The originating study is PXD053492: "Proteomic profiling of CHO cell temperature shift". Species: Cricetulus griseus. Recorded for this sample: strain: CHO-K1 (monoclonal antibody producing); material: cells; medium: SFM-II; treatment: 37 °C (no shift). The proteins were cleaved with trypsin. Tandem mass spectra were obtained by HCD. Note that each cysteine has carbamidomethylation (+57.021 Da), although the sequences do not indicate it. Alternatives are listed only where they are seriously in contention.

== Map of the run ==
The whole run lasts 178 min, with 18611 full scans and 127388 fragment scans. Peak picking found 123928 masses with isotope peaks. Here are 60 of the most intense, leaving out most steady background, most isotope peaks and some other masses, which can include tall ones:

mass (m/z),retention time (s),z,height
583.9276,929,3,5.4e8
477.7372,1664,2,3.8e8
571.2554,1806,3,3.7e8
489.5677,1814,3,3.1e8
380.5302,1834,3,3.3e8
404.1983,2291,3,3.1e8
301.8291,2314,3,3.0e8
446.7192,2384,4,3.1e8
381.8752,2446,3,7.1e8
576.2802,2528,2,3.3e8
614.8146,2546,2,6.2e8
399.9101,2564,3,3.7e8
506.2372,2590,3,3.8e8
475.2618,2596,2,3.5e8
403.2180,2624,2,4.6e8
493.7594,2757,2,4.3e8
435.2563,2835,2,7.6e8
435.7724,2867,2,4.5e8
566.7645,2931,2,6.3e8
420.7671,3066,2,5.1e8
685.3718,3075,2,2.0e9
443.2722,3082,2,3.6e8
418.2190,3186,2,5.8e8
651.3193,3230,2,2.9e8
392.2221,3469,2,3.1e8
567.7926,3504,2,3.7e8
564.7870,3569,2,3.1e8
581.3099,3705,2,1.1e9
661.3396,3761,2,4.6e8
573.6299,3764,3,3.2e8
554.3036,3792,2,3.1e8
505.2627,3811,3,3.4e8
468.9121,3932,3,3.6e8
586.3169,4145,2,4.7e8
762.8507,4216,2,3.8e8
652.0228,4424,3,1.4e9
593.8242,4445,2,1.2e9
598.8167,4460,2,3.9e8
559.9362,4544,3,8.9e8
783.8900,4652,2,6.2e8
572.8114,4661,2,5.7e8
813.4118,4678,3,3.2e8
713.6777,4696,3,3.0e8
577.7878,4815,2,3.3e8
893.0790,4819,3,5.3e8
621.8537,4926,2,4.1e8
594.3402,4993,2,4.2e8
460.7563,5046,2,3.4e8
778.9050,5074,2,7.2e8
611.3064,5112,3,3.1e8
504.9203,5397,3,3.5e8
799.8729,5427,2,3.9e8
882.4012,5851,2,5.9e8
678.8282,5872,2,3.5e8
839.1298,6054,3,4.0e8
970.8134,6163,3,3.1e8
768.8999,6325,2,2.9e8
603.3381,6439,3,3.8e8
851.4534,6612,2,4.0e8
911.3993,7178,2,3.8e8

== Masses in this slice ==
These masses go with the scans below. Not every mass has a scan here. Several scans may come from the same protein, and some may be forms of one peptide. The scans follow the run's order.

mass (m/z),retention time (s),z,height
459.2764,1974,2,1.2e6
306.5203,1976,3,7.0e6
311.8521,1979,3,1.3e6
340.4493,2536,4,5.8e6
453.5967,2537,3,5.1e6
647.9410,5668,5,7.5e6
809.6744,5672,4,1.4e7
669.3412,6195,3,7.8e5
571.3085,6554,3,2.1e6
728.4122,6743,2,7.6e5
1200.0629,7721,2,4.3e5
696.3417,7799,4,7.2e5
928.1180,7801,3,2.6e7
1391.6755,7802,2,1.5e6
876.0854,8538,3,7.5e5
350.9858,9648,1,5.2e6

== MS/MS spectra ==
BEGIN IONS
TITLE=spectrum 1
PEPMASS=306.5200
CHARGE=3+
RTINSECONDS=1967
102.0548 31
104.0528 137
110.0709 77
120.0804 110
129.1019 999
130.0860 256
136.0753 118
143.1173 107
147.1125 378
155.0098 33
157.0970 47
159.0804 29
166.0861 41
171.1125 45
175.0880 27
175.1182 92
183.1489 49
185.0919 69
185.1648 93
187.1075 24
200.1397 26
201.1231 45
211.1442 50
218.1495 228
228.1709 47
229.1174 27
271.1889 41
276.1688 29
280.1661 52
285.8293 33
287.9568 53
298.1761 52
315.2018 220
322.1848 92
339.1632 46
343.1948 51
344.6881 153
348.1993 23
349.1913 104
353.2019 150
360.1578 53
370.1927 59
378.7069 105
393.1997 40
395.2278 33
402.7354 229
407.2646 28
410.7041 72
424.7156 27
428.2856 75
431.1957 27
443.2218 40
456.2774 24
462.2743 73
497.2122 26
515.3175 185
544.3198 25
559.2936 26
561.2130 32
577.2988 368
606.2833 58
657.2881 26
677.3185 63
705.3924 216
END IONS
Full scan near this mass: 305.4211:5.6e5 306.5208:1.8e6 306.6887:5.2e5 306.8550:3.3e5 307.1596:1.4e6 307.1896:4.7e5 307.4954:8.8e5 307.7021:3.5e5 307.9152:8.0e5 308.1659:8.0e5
Top hit: IVKDLMAK (very strong, 99%)
Annotated peaks: 129.1019 = y1-H2O; 147.1125 = y1; 577.2988 = y5; 130.0860 = y1-NH3; 402.7354 = y7^2; 218.1495 = y2; 705.3924 = y6; 344.6881 = y6-NH3^2; 353.2019 = y6^2; 104.0528 = imm M; 349.1913 = y3; 185.1648 = a2; 428.2856 = a4; 462.2743 = y4; 360.1578 = internal DLM; 343.1948 = internal VKD; 228.1709 = internal VK; 201.1231 = y2-NH3; 431.1957 = internal DLMA; 229.1174 = internal DL; 200.1397 = y2-H2O; 559.2936 = y5-H2O; 456.2774 = b4

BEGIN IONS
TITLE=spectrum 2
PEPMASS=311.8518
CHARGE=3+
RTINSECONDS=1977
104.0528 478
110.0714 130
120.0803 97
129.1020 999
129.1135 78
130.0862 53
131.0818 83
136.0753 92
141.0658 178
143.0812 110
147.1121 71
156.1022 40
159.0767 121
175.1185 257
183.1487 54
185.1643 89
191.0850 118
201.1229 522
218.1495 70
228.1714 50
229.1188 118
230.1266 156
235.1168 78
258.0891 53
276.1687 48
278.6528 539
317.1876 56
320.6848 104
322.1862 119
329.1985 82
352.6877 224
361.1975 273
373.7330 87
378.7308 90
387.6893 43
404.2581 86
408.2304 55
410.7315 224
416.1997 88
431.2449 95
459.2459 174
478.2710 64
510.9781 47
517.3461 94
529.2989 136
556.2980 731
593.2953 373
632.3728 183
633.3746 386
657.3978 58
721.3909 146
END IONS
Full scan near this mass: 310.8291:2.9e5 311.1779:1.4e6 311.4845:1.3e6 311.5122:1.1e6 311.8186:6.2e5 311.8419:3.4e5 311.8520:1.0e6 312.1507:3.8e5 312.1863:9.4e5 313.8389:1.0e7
Against scan 1, the neutral mass is about 16.00 Da heavier. The peaks in common include that scan's y1 and y2. Shifted by that mass, divided by the ion's charge: that scan's y4 to 478.2710, y5 to 593.2953, y6 to 721.3909, y6^2 to 361.1975, y7^2 to 410.7315.
Top hit: IVKDLM(ox)AK (very strong, 99%)
Annotated peaks: 129.1020 = y1-H2O; 201.1229 = y2-NH3; 104.0528 = imm M; 593.2953 = y5; 361.1975 = y6^2; 352.6877 = y6-NH3^2; 410.7315 = y7^2; 721.3909 = y6; 529.2989 = y5-CH4SO; 378.7308 = y7-CH4SO^2; 185.1643 = a2; 329.1985 = y6-CH4SO^2; 147.1121 = y1; 218.1495 = y2; 478.2710 = y4; 130.0862 = y1-NH3

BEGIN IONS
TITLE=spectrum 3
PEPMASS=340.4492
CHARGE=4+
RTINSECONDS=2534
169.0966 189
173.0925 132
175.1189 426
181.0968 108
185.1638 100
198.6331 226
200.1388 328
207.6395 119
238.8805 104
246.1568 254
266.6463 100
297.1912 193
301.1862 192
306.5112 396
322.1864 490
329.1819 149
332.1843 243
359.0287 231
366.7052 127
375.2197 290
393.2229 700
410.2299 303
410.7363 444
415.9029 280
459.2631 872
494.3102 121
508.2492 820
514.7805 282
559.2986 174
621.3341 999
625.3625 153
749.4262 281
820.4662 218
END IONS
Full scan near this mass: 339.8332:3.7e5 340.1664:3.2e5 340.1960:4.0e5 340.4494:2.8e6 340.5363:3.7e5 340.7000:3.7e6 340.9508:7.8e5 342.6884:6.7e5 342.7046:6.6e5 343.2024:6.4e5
Top hit: IKAEPAKIDAFR (very strong, 99%)
Annotated peaks: 621.3341 = y5; 459.2631 = y8^2; 508.2492 = y4; 393.2229 = y3; 322.1864 = y2; 410.7363 = y7^2; 175.1189 = y1; 306.5112 = y8^3; 200.1388 = internal KA; 375.2197 = y6^2; 514.7805 = y9-H2O^2; 749.4262 = y6; 415.9029 = y11^3; 820.4662 = y7; 297.1912 = internal PAK; 169.0966 = internal PA; 559.2986 = y10^2; 329.1819 = internal KAE; 366.7052 = y6-NH3^2

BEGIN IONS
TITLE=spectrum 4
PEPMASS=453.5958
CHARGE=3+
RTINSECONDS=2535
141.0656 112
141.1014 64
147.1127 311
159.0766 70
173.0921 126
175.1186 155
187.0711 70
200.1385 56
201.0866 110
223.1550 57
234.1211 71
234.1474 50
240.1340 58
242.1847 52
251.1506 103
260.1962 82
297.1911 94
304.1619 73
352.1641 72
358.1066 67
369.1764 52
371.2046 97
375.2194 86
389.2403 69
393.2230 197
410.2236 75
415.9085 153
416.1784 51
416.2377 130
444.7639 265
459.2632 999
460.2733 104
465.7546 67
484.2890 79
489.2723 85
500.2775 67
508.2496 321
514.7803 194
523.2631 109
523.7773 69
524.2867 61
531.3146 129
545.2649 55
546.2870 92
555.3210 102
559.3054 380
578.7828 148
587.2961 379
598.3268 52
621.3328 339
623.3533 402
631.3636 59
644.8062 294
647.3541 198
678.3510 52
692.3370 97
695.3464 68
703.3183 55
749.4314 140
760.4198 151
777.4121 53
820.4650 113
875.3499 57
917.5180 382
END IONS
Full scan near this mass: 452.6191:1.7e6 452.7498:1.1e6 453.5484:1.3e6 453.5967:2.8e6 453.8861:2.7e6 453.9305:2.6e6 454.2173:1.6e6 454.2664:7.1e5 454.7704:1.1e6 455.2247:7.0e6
Same neutral mass as scan 3, in a different charge state and at about the same time. Shared peaks include scan 3's y3, y4, y5, y6, y6^2, y7, y8^2 and y10^2.
Top hit: IKAEPAKIDAFR (very strong, 99%)
Annotated peaks: 459.2632 = y8^2; 623.3533 = y11^2; 917.5180 = y8; 559.3054 = y10^2; 621.3328 = y5; 508.2496 = y4; 393.2230 = y3; 514.7803 = y9-H2O^2; 175.1186 = y1; 749.4314 = y6; 173.0921 = internal AE-CO; 820.4650 = y7; 201.0866 = internal AE; 297.1911 = internal PAK; 375.2194 = y6^2; 187.0711 = internal DA; 159.0766 = internal DA-CO; 523.7773 = y9^2; 200.1385 = internal KA; 242.1847 = b2; 369.1764 = internal AEPA

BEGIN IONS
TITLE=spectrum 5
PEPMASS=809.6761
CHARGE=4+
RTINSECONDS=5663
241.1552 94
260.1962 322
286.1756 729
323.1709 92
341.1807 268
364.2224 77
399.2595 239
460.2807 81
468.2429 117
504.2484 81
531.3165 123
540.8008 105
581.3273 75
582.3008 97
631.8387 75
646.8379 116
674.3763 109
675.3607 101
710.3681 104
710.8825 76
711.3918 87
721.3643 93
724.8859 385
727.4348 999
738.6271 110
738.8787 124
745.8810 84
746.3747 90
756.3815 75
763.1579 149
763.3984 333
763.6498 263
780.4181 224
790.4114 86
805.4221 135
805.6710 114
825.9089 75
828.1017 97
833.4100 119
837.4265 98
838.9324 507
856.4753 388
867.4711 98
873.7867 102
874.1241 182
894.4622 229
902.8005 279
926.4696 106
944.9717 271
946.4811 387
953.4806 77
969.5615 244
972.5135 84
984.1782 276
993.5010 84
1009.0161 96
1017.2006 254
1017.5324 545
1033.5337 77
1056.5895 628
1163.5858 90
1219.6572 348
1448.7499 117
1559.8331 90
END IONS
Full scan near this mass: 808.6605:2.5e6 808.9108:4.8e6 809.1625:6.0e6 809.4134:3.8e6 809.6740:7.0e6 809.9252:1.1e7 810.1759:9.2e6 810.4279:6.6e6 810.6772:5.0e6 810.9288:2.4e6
Top hit: SVVLMSHLGRPDGVPMPDKYSLEPVAAELK (very strong, 99%)
Annotated peaks: 727.4348 = y7; 286.1756 = b3; 1056.5895 = y10; 1017.5324 = y28^3 M+1; 838.9324 = b16^2; 856.4753 = y8; 946.4811 = y26^3; 724.8859 = b14^2; 1219.6572 = y11; 260.1962 = y2; 902.8005 = y25^3; 984.1782 = y27^3; 944.9717 = b18^2; 341.1807 = internal PDK; 1017.2006 = y28^3; 969.5615 = y9; 399.2595 = b4; 894.4622 = y16^2; 780.4181 = y14^2; 874.1241 = y24^3 M+1; 805.4221 = p-NH3^4; 531.3165 = y5; 468.2429 = internal PVAAE; 1448.7499 = b14; 646.8379 = b12^2; 805.6710 = p-NH3^4 M+1; 674.3763 = y12^2; 540.8008 = b10^2; 873.7867 = y24^3; 675.3607 = b13^2; 867.4711 = b8; 837.4265 = y15-NH3^2; 828.1017 = y23^3; 1009.0161 = b19^2; 1559.8331 = y14; 790.4114 = y22^3; 972.5135 = y18^2; 460.2807 = y4; 364.2224 = y7^2; 756.3815 = b21^3; 581.3273 = internal PVAAEL

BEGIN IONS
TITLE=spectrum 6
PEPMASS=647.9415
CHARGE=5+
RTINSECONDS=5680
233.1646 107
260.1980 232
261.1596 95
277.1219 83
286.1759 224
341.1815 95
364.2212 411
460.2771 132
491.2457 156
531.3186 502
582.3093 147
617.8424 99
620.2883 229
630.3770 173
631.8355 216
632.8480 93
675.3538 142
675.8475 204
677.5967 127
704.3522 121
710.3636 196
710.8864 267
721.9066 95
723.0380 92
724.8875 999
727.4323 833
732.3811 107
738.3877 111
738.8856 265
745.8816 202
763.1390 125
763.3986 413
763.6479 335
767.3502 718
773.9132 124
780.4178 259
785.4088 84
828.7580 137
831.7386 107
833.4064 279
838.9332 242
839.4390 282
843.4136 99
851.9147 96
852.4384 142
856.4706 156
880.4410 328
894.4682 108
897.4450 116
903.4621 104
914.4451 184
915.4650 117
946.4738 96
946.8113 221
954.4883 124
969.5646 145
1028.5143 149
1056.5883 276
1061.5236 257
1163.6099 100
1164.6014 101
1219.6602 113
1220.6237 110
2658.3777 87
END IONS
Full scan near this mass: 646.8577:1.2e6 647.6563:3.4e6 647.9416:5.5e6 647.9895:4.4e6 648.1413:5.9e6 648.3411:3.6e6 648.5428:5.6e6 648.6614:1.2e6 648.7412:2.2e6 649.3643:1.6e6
The same neutral mass as scan 5, at another charge and at about the same time. Recurring here: scan 5's y7^2, y8, y9, y10, y11, y14^2, y16^2 and y26^3.
Top hit: SVVLMSHLGRPDGVPMPDKYSLEPVAAELK (strong, 90%)
Annotated peaks: 724.8875 = b14^2; 727.4323 = y7; 531.3186 = y5; 364.2212 = y7^2; 839.4390 = y8-NH3; 1056.5883 = y10; 780.4178 = y14^2; 838.9332 = b16^2; 260.1980 = y2; 286.1759 = b3; 946.8113 = y26^3 M+1; 630.3770 = y6; 856.4706 = y8; 969.5646 = y9; 675.3538 = b13^2; 460.2771 = y4; 1219.6602 = y11; 894.4682 = y16^2; 946.4738 = y26^3; 341.1815 = internal PDK
Probably mixed in: EKAANSLEAFIFETQDK, 3+, precursor 647.66. Ions: 491.2457 = y4; 620.2883 = y5; 880.4410 = y7; 1061.5236 = b10

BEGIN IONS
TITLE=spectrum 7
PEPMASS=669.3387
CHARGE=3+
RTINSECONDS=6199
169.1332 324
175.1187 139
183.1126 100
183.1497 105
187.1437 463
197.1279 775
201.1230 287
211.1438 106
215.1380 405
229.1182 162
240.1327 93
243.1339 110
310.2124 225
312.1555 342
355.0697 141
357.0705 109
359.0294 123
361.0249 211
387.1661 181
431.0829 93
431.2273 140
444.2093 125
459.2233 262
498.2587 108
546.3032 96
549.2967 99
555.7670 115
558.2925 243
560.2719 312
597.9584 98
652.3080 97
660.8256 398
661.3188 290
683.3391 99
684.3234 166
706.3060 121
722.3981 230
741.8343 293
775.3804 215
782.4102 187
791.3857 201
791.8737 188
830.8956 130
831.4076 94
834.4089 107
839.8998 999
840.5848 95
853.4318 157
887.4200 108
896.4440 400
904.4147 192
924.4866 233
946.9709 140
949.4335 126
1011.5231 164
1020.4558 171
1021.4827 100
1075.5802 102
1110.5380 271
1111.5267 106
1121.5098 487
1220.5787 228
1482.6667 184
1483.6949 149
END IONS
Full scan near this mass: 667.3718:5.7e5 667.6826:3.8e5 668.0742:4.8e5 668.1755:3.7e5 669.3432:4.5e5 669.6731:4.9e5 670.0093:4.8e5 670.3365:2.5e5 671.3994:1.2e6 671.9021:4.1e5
Top hit: ITLPVDFVTADKFDEN(-nh3)AK (weak, 40%); alternatively none of these (weak, 60%)
Annotated peaks: 839.8998 = y15^2; 197.1279 = b2-H2O; 1121.5098 = y10; 187.1437 = a2; 215.1380 = b2; 896.4440 = y16^2; 312.1555 = internal PVD; 560.2719 = y15^3; 741.8343 = y13^2; 201.1230 = y2-NH3; 459.2233 = internal PVDF; 558.2925 = internal PVDFV; 1220.5787 = y11; 310.2124 = b3-H2O; 791.3857 = y14^2; 1482.6667 = y13; 1020.4558 = y9; 684.3234 = y12^2; 946.9709 = y17^2; 830.8956 = y15-H2O^2; 949.4335 = y8; 444.2093 = y4; 706.3060 = y6; 834.4089 = y7; 211.1438 = internal LP; 183.1497 = internal LP-CO

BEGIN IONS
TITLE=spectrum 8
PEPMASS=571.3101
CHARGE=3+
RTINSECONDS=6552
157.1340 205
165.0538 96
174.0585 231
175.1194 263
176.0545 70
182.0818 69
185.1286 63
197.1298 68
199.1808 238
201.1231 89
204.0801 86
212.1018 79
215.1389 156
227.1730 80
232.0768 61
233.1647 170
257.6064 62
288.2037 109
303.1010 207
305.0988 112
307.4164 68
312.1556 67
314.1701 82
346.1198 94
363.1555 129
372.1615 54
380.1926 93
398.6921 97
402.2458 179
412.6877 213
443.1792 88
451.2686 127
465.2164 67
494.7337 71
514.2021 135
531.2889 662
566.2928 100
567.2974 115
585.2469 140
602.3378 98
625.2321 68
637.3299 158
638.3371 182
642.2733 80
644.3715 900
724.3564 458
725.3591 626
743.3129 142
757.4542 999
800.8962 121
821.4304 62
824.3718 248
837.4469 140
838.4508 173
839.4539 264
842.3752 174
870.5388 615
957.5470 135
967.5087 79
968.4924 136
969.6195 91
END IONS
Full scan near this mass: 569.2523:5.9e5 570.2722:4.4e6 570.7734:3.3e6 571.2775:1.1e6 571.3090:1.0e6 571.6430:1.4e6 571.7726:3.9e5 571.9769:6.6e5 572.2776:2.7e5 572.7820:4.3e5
Top hit: CANPAAGTVILLENLR (very strong, 99%)
Annotated peaks: 757.4542 = y6; 644.3715 = y5; 531.2889 = y4; 870.5388 = y7; 175.1194 = y1; 824.3718 = b9-H2O; 402.2458 = y3; 842.3752 = b9; 743.3129 = b8; 585.2469 = b6; 514.2021 = b5; 288.2037 = y2; 346.1198 = b3; 969.6195 = y8; 201.1231 = internal TV; 443.1792 = b4; 204.0801 = a2; 642.2733 = b7; 212.1018 = internal NP; 625.2321 = b7-NH3; 232.0768 = b2

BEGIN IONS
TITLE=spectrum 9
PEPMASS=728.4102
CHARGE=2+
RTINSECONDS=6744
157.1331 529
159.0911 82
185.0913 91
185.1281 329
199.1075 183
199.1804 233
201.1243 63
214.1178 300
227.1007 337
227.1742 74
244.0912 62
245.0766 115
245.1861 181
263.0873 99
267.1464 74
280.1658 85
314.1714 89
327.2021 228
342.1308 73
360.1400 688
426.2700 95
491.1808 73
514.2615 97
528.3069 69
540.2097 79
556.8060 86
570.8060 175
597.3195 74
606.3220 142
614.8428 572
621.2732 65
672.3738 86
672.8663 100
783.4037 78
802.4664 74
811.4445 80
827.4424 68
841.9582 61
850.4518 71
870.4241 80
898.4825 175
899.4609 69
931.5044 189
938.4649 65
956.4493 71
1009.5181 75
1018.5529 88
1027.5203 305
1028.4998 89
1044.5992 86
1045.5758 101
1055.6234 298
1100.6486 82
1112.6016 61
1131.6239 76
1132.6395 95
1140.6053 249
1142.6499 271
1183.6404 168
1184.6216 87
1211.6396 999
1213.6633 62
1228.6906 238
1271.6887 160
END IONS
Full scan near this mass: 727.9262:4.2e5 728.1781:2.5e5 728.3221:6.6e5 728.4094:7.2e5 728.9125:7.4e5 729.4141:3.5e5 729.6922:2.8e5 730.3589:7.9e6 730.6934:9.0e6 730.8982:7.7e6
Top hit: ALESPERPFLAIL (very strong, 99%)
Annotated peaks: 1211.6396 = b11; 157.1331 = a2; 227.1007 = internal PE; 185.1281 = b2; 1027.5203 = b9; 1055.6234 = y9; 1142.6499 = y10; 1140.6053 = b10; 199.1075 = internal PE-CO; 245.1861 = y2; 570.8060 = b10^2; 1183.6404 = a11; 1271.6887 = y11; 606.3220 = b11^2; 514.2615 = b9^2; 185.0913 = internal SP; 314.1714 = b3; 783.4037 = b7; 1009.5181 = b9-H2O; 597.3195 = b11-H2O^2; 227.1742 = y2-H2O; 528.3069 = y9^2; 1112.6016 = a10

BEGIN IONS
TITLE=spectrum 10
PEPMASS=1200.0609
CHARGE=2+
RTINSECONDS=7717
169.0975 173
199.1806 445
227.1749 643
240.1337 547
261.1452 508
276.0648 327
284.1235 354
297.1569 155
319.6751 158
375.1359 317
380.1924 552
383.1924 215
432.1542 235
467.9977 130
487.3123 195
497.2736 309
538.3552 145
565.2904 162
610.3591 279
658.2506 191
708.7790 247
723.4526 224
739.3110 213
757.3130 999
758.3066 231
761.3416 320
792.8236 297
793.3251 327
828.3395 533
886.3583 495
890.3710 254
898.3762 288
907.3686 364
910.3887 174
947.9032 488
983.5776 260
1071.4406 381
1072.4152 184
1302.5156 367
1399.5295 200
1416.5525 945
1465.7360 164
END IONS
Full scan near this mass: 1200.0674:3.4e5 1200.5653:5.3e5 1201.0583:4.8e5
Top hit: DCVGPEVENACANPAAGTVILLE (very strong, 99%)
Annotated peaks: 757.3130 = b7; 1416.5525 = b13; 227.1749 = internal IL; 240.1337 = internal PAA; 261.1452 = y2; 886.3583 = b8; 199.1806 = internal IL-CO; 1071.4406 = b10; 1302.5156 = b12; 284.1235 = internal GPE; 276.0648 = b2; 375.1359 = b3; 497.2736 = internal PAAGTV; 983.5776 = y10; 432.1542 = b4; 383.1924 = internal VGPE; 739.3110 = b7-H2O; 1399.5295 = b13-NH3; 487.3123 = y4; 658.2506 = b6; 169.0975 = internal PA; 297.1569 = internal PAAG

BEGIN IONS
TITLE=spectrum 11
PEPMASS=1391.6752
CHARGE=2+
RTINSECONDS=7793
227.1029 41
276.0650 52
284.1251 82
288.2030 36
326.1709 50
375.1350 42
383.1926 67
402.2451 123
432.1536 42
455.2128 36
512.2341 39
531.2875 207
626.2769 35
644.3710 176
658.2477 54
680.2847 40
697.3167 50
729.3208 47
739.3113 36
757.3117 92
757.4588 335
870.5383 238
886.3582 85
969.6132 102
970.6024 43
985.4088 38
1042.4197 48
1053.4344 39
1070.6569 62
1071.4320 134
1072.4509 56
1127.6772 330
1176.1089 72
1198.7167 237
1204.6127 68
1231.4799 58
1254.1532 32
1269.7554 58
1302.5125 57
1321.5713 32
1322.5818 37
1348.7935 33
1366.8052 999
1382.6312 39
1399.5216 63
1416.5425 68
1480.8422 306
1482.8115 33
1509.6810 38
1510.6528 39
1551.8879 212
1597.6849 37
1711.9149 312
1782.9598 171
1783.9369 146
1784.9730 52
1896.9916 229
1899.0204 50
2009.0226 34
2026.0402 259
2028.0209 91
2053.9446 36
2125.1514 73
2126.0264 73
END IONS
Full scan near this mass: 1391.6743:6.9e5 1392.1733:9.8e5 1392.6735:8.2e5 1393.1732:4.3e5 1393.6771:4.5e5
Relative to scan 10, the neutral mass is about 383.23 Da heavier. Recurring here: that scan's b3, b4, b6, b7, b8, b10, b12 and b13. Moved by the same mass: scan 10's y2 to 644.3710 (y5 here), y4 to 870.5383 (y7 here), y10 to 1366.8052 (y13 here).
Top hit: DCVGPEVENACANPAAGTVILLENLR (very strong, 99%)
Annotated peaks: 1366.8052 = y13; 757.4588 = y6; 1127.6772 = y10; 1711.9149 = y16; 1480.8422 = y14; 2026.0402 = y19; 870.5383 = y7; 1198.7167 = y11; 1896.9916 = y18; 1551.8879 = y15; 531.2875 = y4; 644.3710 = y5; 1782.9598 = y17; 1071.4320 = b10; 402.2451 = y3; 969.6132 = y8; 757.3117 = b7; 886.3582 = b8; 284.1251 = internal GPE; 1176.1089 = y22^2; 1416.5425 = b13; 1204.6127 = y23^2; 383.1926 = internal VGPE; 1399.5216 = b13-NH3; 1070.6569 = y9; 1269.7554 = y12; 1231.4799 = b11; 1302.5125 = b12; 658.2477 = b6; 276.0650 = b2; 326.1709 = internal PEV; 729.3208 = a7; 432.1536 = b4; 375.1350 = b3; 227.1029 = internal PE; 1053.4344 = b10-H2O; 455.2128 = internal PEVE; 739.3113 = b7-H2O; 288.2030 = y2; 2009.0226 = y19-NH3; 1348.7935 = y13-H2O; 1254.1532 = y24^2

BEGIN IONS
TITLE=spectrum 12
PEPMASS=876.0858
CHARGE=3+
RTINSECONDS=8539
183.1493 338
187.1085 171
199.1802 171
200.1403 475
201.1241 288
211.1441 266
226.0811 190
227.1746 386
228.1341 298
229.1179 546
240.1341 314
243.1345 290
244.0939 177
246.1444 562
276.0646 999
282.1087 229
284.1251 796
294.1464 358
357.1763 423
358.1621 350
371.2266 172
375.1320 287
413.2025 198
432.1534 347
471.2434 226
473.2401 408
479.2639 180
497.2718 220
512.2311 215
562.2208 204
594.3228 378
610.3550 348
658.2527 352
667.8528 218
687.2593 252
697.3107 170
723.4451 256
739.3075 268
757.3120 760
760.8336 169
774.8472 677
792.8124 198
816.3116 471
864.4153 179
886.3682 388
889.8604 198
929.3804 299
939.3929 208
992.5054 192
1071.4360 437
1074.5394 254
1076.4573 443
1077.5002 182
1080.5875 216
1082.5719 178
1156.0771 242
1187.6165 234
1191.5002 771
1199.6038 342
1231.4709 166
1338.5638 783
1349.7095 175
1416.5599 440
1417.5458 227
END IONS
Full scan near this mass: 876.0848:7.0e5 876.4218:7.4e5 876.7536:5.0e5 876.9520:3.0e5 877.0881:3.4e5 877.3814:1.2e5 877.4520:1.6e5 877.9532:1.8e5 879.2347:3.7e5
Against scan 11, the neutral mass is about 156.10 Da lighter. Shared peaks include that scan's b3, b4, b6, b7, b8, b10, b11 and b13. Moved by the same mass: that scan's y3 to 246.1444 (y2 here).
Top hit: DCVGPEVENACANPAAGTVILLENL (strong, 90%)
Annotated peaks: 276.0646 = b2; 284.1251 = internal GPE; 757.3120 = b7; 246.1444 = y2; 229.1179 = y2-NH3; 1416.5599 = b13; 1071.4360 = b10; 357.1763 = y3-H2O; 886.3682 = b8; 658.2527 = b6; 358.1621 = y3-NH3; 432.1534 = b4; 240.1341 = internal PAA; 228.1341 = y2-H2O; 375.1320 = b3; 739.3075 = b7-H2O; 471.2434 = y4-NH3; 497.2718 = internal PAAGTV; 371.2266 = internal GTVI; 1231.4709 = b11

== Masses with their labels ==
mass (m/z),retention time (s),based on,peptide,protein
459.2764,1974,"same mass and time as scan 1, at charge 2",IVKDLMAK,PGK1
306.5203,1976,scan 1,IVKDLMAK,PGK1
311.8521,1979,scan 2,IVKDLM(ox)AK,PGK1
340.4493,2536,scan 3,IKAEPAKIDAFR,PGK1
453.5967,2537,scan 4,IKAEPAKIDAFR,PGK1
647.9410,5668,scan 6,SVVLMSHLGRPDGVPMPDKYSLEPVAAELK,PGK1
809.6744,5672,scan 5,SVVLMSHLGRPDGVPMPDKYSLEPVAAELK,PGK1
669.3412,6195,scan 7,ITLPVDFVTADKFDEN(-nh3)AK (only a guess),"PGK1, if the peptide is right"
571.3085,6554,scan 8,CANPAAGTVILLENLR,PGK1
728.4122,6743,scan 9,ALESPERPFLAIL,PGK1
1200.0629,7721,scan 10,DCVGPEVENACANPAAGTVILLE,PGK1
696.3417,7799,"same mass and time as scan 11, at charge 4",DCVGPEVENACANPAAGTVILLENLR,PGK1
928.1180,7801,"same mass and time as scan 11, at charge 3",DCVGPEVENACANPAAGTVILLENLR,PGK1
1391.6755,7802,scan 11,DCVGPEVENACANPAAGTVILLENLR,PGK1
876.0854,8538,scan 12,DCVGPEVENACANPAAGTVILLENL,PGK1
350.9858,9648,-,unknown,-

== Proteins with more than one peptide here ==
- Scans 1, 2, 3, 4, 5, 6, 8, 9, 10, 11 and 12: 8 peptides of Phosphoglycerate kinase 1 (PGK1, P50310). These scans cover residues 57-86, 98-123, 140-151, 200-212 and 265-272 of its 417 residues. Scan 7 may belong here too.